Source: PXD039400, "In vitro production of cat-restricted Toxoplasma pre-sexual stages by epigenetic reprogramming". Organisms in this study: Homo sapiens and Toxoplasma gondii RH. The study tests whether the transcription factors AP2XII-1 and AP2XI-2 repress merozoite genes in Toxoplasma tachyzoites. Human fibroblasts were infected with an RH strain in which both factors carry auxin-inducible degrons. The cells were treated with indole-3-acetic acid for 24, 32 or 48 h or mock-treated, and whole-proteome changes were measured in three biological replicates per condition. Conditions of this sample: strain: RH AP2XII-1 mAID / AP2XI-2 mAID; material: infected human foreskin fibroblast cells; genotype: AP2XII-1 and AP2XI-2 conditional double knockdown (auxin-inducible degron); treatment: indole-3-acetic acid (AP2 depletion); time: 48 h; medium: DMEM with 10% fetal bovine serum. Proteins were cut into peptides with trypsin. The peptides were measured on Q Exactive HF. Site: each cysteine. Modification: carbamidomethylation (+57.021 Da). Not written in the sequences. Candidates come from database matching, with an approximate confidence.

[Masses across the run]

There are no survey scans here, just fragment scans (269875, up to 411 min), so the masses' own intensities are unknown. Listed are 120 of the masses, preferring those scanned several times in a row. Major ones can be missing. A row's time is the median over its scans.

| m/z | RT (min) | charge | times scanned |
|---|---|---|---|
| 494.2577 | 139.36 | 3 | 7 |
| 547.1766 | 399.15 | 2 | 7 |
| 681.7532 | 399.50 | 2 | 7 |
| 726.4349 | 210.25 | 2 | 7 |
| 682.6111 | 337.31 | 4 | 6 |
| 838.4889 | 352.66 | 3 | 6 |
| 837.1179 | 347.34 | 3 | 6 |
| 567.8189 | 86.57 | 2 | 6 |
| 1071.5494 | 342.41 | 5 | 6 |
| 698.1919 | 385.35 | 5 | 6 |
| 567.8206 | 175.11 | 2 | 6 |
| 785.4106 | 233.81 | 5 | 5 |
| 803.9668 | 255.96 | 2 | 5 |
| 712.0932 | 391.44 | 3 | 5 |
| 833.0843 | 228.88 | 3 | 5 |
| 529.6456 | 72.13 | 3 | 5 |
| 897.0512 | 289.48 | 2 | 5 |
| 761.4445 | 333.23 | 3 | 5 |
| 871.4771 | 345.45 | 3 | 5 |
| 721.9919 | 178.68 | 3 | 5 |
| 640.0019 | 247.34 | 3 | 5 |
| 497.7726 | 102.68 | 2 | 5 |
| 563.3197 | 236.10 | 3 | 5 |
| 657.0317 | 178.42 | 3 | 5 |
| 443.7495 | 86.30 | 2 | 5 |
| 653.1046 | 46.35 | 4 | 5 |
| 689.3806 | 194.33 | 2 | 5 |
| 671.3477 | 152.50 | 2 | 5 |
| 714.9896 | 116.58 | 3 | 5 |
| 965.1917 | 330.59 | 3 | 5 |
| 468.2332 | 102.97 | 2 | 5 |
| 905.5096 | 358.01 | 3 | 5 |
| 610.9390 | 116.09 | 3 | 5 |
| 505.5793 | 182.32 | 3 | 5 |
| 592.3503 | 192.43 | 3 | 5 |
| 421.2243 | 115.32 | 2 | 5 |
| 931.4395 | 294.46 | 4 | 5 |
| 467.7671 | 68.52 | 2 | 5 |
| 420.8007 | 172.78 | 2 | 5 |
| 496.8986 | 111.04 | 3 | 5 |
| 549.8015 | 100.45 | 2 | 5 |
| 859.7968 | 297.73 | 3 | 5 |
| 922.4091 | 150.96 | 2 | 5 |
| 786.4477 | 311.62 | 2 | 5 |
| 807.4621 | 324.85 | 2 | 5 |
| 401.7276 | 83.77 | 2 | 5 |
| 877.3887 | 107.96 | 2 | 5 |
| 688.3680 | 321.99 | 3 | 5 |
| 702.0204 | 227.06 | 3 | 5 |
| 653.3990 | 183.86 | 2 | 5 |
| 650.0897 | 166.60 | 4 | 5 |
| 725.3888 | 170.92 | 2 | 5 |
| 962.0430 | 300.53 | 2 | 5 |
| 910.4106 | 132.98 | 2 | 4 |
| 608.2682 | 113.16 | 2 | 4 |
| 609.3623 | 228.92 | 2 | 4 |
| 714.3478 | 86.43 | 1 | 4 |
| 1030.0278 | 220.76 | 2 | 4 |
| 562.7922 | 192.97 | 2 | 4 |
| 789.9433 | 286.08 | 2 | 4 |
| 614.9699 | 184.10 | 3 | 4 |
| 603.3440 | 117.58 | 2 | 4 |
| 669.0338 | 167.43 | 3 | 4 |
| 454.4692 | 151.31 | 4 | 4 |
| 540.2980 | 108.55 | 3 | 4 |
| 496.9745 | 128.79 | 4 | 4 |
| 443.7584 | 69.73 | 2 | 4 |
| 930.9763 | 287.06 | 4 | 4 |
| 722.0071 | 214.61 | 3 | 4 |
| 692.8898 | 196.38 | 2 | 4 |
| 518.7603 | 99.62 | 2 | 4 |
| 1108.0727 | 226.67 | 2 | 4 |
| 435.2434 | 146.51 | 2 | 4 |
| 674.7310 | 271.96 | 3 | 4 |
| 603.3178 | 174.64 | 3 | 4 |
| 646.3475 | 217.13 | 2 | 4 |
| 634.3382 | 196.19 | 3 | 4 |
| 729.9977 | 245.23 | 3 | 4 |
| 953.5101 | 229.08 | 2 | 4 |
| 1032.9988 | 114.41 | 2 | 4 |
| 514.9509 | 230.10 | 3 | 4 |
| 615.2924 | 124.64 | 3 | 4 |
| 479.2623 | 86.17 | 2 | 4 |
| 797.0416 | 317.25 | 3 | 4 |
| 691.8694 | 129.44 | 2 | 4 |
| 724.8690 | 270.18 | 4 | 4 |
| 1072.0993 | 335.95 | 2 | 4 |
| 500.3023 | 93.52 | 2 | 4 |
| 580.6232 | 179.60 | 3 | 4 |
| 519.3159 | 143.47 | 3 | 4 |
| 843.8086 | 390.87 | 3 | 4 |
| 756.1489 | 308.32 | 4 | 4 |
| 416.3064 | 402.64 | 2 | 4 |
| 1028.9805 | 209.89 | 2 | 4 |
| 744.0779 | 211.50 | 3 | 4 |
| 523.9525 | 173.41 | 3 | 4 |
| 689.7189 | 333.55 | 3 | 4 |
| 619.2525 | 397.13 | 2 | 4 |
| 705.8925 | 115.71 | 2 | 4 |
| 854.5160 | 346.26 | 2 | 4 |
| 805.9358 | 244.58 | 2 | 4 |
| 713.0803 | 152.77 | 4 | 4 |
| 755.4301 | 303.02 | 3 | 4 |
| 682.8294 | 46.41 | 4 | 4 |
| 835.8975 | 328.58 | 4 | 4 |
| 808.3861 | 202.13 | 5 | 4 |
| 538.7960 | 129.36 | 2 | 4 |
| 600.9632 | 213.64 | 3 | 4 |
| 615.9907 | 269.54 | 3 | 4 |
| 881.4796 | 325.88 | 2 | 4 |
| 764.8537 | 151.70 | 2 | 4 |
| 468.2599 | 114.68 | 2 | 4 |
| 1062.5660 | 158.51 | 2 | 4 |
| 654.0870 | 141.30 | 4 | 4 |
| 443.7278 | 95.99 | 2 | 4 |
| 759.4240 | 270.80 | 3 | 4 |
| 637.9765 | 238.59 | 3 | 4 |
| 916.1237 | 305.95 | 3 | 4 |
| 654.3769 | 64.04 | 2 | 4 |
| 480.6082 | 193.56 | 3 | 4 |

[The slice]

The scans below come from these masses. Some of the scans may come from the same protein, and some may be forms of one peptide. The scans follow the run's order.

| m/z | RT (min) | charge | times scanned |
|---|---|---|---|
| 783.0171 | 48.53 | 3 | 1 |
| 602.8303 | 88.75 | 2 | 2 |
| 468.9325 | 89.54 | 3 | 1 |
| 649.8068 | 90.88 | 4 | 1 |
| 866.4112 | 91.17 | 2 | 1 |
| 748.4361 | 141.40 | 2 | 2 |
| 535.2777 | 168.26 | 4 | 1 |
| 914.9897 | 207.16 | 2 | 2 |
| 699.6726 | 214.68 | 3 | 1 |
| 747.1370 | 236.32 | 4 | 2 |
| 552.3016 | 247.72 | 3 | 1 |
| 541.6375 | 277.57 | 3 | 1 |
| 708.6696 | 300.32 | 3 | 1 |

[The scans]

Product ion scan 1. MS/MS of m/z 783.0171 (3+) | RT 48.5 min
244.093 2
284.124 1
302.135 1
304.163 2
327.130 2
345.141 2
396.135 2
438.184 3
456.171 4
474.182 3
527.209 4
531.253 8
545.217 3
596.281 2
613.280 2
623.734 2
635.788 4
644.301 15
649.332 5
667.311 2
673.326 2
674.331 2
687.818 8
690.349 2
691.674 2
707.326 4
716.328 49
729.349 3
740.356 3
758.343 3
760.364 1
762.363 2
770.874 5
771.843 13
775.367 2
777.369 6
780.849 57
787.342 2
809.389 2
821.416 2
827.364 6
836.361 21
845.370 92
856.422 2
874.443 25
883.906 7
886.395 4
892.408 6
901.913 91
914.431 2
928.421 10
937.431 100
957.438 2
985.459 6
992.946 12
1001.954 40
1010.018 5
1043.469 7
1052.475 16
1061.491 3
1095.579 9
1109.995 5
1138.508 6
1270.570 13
Best hit: AGDTEALEEGSPEGTQGEREER (99%)
Source protein: Uncharacterized protein (TGRH88_044660, A0A7J6K169, Toxoplasma gondii)
Fragment ions: 244.093 b3, 284.124 int. PEG, 302.135 int. TEA, 304.163 y2, 327.130 b4-H2O, 345.141 b4, 456.171 b5-H2O, 474.182 b5, 527.209 b6-H2O, 531.253 y9 2+, 545.217 b6, 635.788 y11-NH3 2+, 644.301 y11 2+, 687.818 y12 2+, 707.326 y13-H2O 2+, 716.328 y13 2+, 758.343 y6-NH3, 771.843 y14-H2O 2+, 775.367 y6, 780.849 y14 2+, 787.342 b8, 836.361 y15-H2O 2+, 845.370 y15 2+, 886.395 y7-NH3, 901.913 y16 2+, 928.421 y17-H2O 2+, 937.431 y17 2+, 992.946 y18-H2O 2+, 1001.954 y18 2+, 1052.475 y19 2+, 1061.491 y9, 1109.995 y20 2+, 1138.508 y21 2+, 1270.570 y11-NH3

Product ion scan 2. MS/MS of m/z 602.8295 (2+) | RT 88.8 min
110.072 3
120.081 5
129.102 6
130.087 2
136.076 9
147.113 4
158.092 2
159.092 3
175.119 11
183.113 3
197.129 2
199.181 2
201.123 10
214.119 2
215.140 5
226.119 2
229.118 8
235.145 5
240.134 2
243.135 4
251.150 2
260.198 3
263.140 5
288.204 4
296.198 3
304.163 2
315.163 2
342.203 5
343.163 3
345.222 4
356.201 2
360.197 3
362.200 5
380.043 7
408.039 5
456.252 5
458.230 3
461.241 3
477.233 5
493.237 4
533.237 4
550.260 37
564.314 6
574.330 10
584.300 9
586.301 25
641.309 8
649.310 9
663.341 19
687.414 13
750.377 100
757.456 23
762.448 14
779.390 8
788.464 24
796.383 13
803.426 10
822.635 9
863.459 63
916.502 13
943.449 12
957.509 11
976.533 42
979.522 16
Best hit: EVLLSLGSSSGR (99%)
Source protein: Uncharacterized protein (TGRH88_044660, A0A7J6K169, Toxoplasma gondii)
Fragment ions: 158.092 y1-NH3, 175.119 y1, 201.123 a2, 229.118 b2, 342.203 b3, 493.237 y5, 533.237 y6-NH3, 550.260 y6, 663.341 y7, 750.377 y8, 863.459 y9

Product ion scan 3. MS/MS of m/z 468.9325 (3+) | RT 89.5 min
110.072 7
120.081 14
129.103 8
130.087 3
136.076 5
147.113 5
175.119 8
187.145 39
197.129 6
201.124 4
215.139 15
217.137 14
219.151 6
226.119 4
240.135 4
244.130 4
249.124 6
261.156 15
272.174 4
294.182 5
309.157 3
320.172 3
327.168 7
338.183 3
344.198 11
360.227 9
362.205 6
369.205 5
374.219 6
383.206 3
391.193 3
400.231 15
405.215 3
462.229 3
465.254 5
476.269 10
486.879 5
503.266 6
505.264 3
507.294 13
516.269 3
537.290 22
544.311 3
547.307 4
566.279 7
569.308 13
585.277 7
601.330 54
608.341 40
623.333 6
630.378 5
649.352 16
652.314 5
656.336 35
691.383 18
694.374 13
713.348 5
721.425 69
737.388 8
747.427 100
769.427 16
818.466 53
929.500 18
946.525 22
Best hit: MLTLQAPLHGAPR (99%)
Source protein: Uncharacterized protein (TGRH88_044660, A0A7J6K169, Toxoplasma gondii)
Fragment ions: 110.072 H immonium, 175.119 y1, 217.137 a2, 226.119 int. GAP, 272.174 y2, 374.219 y7 2+, 383.206 y4-NH3, 400.231 y4, 465.254 y9-NH3 2+, 537.290 y5, 569.308 b5-H2O, 747.427 y7, 818.466 y8, 929.500 y9-NH3, 946.525 y9
Probable co-eluting peptide: TLITFVNK (2+), giving 147.113 y1, 215.139 b2, 261.156 y2, 360.227 y3, 507.294 y4, 608.341 y5, 721.425 y6

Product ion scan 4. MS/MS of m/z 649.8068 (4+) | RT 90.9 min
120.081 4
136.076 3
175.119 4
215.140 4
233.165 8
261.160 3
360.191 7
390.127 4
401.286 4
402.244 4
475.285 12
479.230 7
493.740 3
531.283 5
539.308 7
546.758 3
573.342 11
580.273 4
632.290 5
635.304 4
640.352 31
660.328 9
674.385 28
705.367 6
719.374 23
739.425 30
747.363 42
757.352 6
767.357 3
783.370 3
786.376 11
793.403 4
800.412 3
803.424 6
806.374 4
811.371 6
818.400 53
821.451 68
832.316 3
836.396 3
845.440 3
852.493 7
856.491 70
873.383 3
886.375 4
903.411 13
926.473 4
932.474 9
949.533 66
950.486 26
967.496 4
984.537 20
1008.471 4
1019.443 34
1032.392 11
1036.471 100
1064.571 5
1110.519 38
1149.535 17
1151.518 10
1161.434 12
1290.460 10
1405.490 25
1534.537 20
Best hit: IEDCGLRDDAEEEDPLVTHNIR (90%)
Source protein: Uncharacterized protein (TGRH88_044660, A0A7J6K169, Toxoplasma gondii)
Fragment ions: 175.119 y1, 215.140 a2, 402.244 y3, 475.285 y8 2+, 539.308 y4, 640.352 y5, 739.425 y6, 852.493 y7, 1064.571 y9

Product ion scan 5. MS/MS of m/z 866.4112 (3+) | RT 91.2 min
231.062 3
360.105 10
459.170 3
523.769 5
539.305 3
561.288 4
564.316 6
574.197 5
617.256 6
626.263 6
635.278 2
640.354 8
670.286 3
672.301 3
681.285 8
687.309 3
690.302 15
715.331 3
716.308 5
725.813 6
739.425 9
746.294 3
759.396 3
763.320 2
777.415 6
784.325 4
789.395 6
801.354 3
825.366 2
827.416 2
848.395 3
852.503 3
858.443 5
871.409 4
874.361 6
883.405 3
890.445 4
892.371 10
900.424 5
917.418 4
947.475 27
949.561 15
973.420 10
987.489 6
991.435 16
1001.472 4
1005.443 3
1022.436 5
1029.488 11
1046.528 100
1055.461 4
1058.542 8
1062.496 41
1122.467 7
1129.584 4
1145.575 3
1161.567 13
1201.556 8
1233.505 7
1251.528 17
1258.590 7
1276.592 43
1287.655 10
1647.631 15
Best hit: IEDCGLRDDAEEEDPLVTHNIR via the M+1 peak (60%)
Source protein: Uncharacterized protein (TGRH88_044660, A0A7J6K169, Toxoplasma gondii), if the peptide is right
Fragment ions: 539.305 y4, 640.354 y5, 670.286 b6-H2O, 739.425 y6, 852.503 y7, 949.561 y8, 1647.631 b14

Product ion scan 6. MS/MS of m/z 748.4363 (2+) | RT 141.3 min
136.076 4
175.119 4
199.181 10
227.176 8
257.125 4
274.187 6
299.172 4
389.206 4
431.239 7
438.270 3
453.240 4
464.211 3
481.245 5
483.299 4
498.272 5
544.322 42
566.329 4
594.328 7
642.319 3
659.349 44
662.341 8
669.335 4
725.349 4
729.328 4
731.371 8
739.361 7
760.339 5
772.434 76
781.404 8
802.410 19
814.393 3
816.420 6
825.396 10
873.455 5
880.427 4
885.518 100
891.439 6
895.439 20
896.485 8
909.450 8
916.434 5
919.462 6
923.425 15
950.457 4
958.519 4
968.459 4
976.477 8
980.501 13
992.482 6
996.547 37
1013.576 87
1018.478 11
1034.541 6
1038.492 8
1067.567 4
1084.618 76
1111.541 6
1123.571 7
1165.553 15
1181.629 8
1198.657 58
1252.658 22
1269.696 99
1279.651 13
Best hit: LLANAQLLDLQQR (99%)
Source protein: Uncharacterized protein (TGRH88_044660, A0A7J6K169, Toxoplasma gondii)
Fragment ions: 175.119 y1, 199.181 a2, 227.176 b2, 257.125 int. QQ, 299.172 int. LAN, 431.239 y3, 483.299 b5, 544.322 y4, 594.328 b6-NH3, 642.319 y5-NH3, 659.349 y5, 772.434 y6, 885.518 y7, 996.547 y8-NH3, 1013.576 y8, 1084.618 y9, 1181.629 y10-NH3, 1198.657 y10, 1252.658 y11-NH3, 1269.696 y11

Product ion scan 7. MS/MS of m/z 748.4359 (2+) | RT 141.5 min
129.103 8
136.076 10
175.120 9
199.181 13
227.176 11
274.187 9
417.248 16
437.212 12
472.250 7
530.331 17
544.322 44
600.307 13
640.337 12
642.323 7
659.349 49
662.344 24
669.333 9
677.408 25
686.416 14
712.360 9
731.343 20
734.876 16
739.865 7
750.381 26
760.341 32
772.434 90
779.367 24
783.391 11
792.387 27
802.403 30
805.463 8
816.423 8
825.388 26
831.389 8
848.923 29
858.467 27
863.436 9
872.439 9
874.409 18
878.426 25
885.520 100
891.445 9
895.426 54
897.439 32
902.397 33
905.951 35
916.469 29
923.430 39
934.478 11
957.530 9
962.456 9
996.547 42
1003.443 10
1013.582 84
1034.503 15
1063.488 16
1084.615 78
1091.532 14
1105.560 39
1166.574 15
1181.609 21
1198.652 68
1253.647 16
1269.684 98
The same precursor as scan 6 and at about the same time. Shared peaks include that scan's y4, y5, y6, y7, y8, y9, y10 and y11.
Best hit: LLANAQLLDLQQR (99%)
Source protein: Uncharacterized protein (TGRH88_044660, A0A7J6K169, Toxoplasma gondii)
Fragment ions: 175.120 y1, 199.181 a2, 227.176 b2, 544.322 y4, 642.323 y5-NH3, 659.349 y5, 772.434 y6, 885.520 y7, 996.547 y8-NH3, 1013.582 y8, 1084.615 y9, 1198.652 y10, 1269.684 y11

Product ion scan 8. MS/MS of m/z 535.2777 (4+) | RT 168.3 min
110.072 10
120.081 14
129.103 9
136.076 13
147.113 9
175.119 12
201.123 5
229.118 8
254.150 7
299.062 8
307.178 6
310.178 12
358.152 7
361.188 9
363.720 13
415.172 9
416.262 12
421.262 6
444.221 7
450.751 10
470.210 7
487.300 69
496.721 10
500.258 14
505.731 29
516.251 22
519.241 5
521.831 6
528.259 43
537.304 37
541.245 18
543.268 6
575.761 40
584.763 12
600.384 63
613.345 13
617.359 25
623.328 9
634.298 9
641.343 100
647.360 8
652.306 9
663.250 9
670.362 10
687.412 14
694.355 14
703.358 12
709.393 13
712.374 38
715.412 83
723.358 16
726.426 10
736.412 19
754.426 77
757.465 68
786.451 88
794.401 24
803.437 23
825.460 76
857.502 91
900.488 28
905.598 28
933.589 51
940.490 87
Best hit: HKQEEASEAASLAADLAQIR (99%)
Source protein: Uncharacterized protein (TGRH88_044660, A0A7J6K169, Toxoplasma gondii)
Fragment ions: 110.072 H immonium, 175.119 y1, 416.262 y3, 470.210 b8 2+, 487.300 y4, 496.721 b9-H2O 2+, 505.731 b9 2+, 541.245 b10 2+, 575.761 b11-H2O 2+, 584.763 b11 2+, 600.384 y5, 634.298 b5-H2O, 652.306 b5, 715.412 y6, 786.451 y7

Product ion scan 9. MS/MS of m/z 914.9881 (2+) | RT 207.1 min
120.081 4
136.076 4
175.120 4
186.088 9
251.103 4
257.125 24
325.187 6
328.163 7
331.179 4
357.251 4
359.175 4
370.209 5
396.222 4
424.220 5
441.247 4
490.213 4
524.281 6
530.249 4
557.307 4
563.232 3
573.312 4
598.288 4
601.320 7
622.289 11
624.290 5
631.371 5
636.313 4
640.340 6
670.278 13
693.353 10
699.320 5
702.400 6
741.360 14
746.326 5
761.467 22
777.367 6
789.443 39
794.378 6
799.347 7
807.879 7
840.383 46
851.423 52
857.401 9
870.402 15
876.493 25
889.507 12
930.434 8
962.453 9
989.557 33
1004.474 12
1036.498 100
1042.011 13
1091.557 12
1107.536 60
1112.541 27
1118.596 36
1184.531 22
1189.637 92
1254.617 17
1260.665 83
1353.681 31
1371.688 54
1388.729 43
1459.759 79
Best hit: ANAIAQAAETVSAEELLK (99%)
Source protein: Uncharacterized protein (TGRH88_044660, A0A7J6K169, Toxoplasma gondii)
Fragment ions: 186.088 b2, 257.125 b3, 370.209 b4, 424.220 b5-NH3, 441.247 b5, 631.371 y5, 640.340 b7, 702.400 y6, 789.443 y7, 989.557 y9, 1118.596 y10, 1189.637 y11, 1260.665 y12, 1371.688 y13-NH3, 1388.729 y13, 1459.759 y14

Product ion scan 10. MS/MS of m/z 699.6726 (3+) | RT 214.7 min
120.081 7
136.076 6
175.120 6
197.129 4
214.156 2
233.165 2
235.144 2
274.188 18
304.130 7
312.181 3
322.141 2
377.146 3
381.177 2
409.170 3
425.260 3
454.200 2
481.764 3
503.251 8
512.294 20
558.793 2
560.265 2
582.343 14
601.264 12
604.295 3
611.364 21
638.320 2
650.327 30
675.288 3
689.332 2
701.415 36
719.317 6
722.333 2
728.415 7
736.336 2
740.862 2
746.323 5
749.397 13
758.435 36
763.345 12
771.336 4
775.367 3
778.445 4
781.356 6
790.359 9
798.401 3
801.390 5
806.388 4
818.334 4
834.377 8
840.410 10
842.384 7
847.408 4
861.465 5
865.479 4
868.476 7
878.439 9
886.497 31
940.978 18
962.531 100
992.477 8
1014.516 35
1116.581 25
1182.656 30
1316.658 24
Best hit: QLDNFYAETEQFVSLHR (99%)
Source protein: Uncharacterized protein (TGRH88_044660, A0A7J6K169, Toxoplasma gondii)
Fragment ions: 120.081 F immonium, 136.076 Y immonium, 175.120 y1, 214.156 a2, 312.181 y2, 377.146 int. DNF, 425.260 y3, 454.200 b4-NH3, 512.294 y4, 558.793 y9 2+, 601.264 b5-NH3, 611.364 y5, 650.327 y11-NH3 2+, 758.435 y6, 763.345 b6-H2O, 781.356 b6, 834.377 b7-H2O, 868.476 y7-H2O, 886.497 y7, 1116.581 y9, 1316.658 y11

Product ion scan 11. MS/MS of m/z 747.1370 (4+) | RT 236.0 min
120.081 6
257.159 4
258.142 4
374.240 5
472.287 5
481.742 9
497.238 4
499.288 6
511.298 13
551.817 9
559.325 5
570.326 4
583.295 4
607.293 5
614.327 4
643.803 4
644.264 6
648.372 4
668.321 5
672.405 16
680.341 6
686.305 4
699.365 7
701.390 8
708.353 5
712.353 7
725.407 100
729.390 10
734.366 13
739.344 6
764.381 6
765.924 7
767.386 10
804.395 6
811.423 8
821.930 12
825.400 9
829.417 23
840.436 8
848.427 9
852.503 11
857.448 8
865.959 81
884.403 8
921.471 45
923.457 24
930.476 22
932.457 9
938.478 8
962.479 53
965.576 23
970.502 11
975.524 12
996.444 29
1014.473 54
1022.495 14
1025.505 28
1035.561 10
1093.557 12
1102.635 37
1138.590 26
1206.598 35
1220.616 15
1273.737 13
Best hit: IASVQAEEADLQAEEEGLHLDLLHVQK (90%)
Source protein: Uncharacterized protein (TGRH88_044660, A0A7J6K169, Toxoplasma gondii)
Fragment ions: 257.159 y2-H2O, 258.142 y2-NH3, 374.240 y3, 499.288 b5, 511.298 y4, 551.817 y9 2+, 570.326 b6, 699.365 b7, 701.390 y12 2+, 765.924 y13 2+, 821.930 y14-NH3 2+, 852.503 y7, 857.448 y15-NH3 2+, 865.959 y15 2+, 921.471 y16-NH3 2+, 965.576 y8, 1014.473 b10, 1102.635 y9

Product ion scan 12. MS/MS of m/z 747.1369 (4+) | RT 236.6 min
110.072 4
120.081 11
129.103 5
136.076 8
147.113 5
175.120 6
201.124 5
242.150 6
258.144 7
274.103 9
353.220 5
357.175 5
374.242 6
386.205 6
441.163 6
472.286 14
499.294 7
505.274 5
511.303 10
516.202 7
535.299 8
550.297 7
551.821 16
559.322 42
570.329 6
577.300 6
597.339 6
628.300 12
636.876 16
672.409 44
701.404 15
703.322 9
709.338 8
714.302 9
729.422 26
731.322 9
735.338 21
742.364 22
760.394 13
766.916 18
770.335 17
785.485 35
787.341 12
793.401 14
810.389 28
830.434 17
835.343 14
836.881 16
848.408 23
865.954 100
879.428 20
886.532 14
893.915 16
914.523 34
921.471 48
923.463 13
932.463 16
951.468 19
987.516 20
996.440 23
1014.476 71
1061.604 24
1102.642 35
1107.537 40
The same precursor as scan 11. Shared peaks include scan 11's b6, b10, y3, y4, y9, y9 2+, y12 2+ and y15 2+.
Best hit: IASVQAEEADLQAEEEGLHLDLLHVQK (90%)
Source protein: Uncharacterized protein (TGRH88_044660, A0A7J6K169, Toxoplasma gondii)
Fragment ions: 110.072 H immonium, 129.103 y1-H2O, 147.113 y1, 258.144 y2-NH3, 353.220 b4-H2O, 357.175 int. DLQ, 374.242 y3, 386.205 int. ASVQ, 499.294 b5, 511.303 y4, 551.821 y9 2+, 570.329 b6, 636.876 y11 2+, 701.404 y12 2+, 810.389 b8-H2O, 830.434 y14 2+, 865.954 y15 2+, 921.471 y16-NH3 2+, 1014.476 b10, 1102.642 y9

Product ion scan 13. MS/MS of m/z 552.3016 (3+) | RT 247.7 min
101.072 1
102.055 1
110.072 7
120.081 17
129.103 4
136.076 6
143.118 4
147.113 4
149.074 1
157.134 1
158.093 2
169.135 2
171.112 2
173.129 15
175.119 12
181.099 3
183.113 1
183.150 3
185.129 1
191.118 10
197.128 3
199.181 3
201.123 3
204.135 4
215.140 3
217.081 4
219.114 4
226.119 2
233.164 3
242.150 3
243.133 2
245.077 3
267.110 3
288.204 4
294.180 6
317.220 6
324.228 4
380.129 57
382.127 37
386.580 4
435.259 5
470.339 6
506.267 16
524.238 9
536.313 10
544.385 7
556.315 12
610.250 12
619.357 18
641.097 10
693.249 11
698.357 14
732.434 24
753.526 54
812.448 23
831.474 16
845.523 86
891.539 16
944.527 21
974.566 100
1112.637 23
Best hit: TVDEVHELLLLW[Dioxidation]R (85%)
Source protein: Uncharacterized protein (TGRH88_044660, A0A7J6K169, Toxoplasma gondii)
Fragment ions: 102.055 E immonium, 110.072 H immonium, 158.093 y1-NH3, 173.129 a2, 175.119 y1, 183.113 b2-H2O, 201.123 b2, 506.267 y3, 556.315 y8 2+, 619.357 y4, 732.434 y5, 845.523 y6, 974.566 y7

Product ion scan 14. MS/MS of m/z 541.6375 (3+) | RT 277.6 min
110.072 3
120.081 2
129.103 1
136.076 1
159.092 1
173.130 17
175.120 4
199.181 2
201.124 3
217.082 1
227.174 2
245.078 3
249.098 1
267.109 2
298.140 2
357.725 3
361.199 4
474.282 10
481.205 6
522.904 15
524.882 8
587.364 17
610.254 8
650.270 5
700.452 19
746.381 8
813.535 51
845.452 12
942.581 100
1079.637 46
Against scan 13, this peptide measures about 31.99 Da lighter. Shared peaks include scan 13's b2 and y1. Moved by the same mass: scan 13's y3 to 474.282, y4 to 587.364, y5 to 700.452, y6 to 813.535, y7 to 942.581.
Best hit: TVDEVHELLLLWR (99%)
Source protein: Uncharacterized protein (TGRH88_044660, A0A7J6K169, Toxoplasma gondii)
Fragment ions: 110.072 H immonium, 159.092 W immonium, 173.130 a2, 175.120 y1, 199.181 int. LL-CO, 201.124 b2, 217.082 int. DE-CO, 227.174 int. LL, 245.078 int. DE, 249.098 int. HE-H2O, 267.109 int. HE, 298.140 b3-H2O, 361.199 y2, 474.282 y3, 481.205 int. DEVH, 587.364 y4, 700.452 y5, 813.535 y6, 942.581 y7, 1079.637 y8

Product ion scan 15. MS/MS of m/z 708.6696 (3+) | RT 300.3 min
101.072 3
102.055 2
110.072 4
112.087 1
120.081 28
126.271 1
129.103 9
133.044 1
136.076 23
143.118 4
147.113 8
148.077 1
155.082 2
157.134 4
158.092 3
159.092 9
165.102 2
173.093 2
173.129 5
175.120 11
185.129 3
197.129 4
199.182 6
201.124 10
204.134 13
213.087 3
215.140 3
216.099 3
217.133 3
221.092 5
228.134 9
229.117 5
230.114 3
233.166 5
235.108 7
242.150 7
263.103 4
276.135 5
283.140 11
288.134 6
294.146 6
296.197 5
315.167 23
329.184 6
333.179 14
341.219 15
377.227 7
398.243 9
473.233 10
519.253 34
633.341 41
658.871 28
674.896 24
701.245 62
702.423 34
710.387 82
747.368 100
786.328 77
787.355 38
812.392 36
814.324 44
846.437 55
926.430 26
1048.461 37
Best hit: no reliable match

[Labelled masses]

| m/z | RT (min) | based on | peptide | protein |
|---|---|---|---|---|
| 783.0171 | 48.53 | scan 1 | AGDTEALEEGSPEGTQGEREER | Uncharacterized protein (A0A7J6K169) |
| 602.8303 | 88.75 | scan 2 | EVLLSLGSSSGR | Uncharacterized protein (A0A7J6K169) |
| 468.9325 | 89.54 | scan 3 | MLTLQAPLHGAPR | Uncharacterized protein (A0A7J6K169) |
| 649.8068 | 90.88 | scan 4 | IEDCGLRDDAEEEDPLVTHNIR | Uncharacterized protein (A0A7J6K169) |
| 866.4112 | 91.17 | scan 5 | IEDCGLRDDAEEEDPLVTHNIR via the M+1 peak (uncertain) | Uncharacterized protein (A0A7J6K169), if the peptide is right |
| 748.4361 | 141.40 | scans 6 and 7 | LLANAQLLDLQQR | Uncharacterized protein (A0A7J6K169) |
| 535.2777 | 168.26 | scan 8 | HKQEEASEAASLAADLAQIR | Uncharacterized protein (A0A7J6K169) |
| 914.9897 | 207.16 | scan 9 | ANAIAQAAETVSAEELLK | Uncharacterized protein (A0A7J6K169) |
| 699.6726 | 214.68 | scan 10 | QLDNFYAETEQFVSLHR | Uncharacterized protein (A0A7J6K169) |
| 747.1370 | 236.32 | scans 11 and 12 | IASVQAEEADLQAEEEGLHLDLLHVQK | Uncharacterized protein (A0A7J6K169) |
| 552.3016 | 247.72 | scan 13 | TVDEVHELLLLW[Dioxidation]R | Uncharacterized protein (A0A7J6K169) |
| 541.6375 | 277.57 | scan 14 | TVDEVHELLLLWR | Uncharacterized protein (A0A7J6K169) |
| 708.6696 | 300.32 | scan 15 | unknown | - |

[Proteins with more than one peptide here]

- Scans 1, 2, 3, 4, 6, 7, 8, 9, 10, 11, 12, 13 and 14: 10 peptides of Uncharacterized protein (TGRH88_044660, A0A7J6K169, Toxoplasma gondii). These scans cover residues 40-51, 56-73, 84-109, 323-344, 529-563, 664-690, 863-879 and 895-914 of its 1132 residues. Scan 5 may belong here too.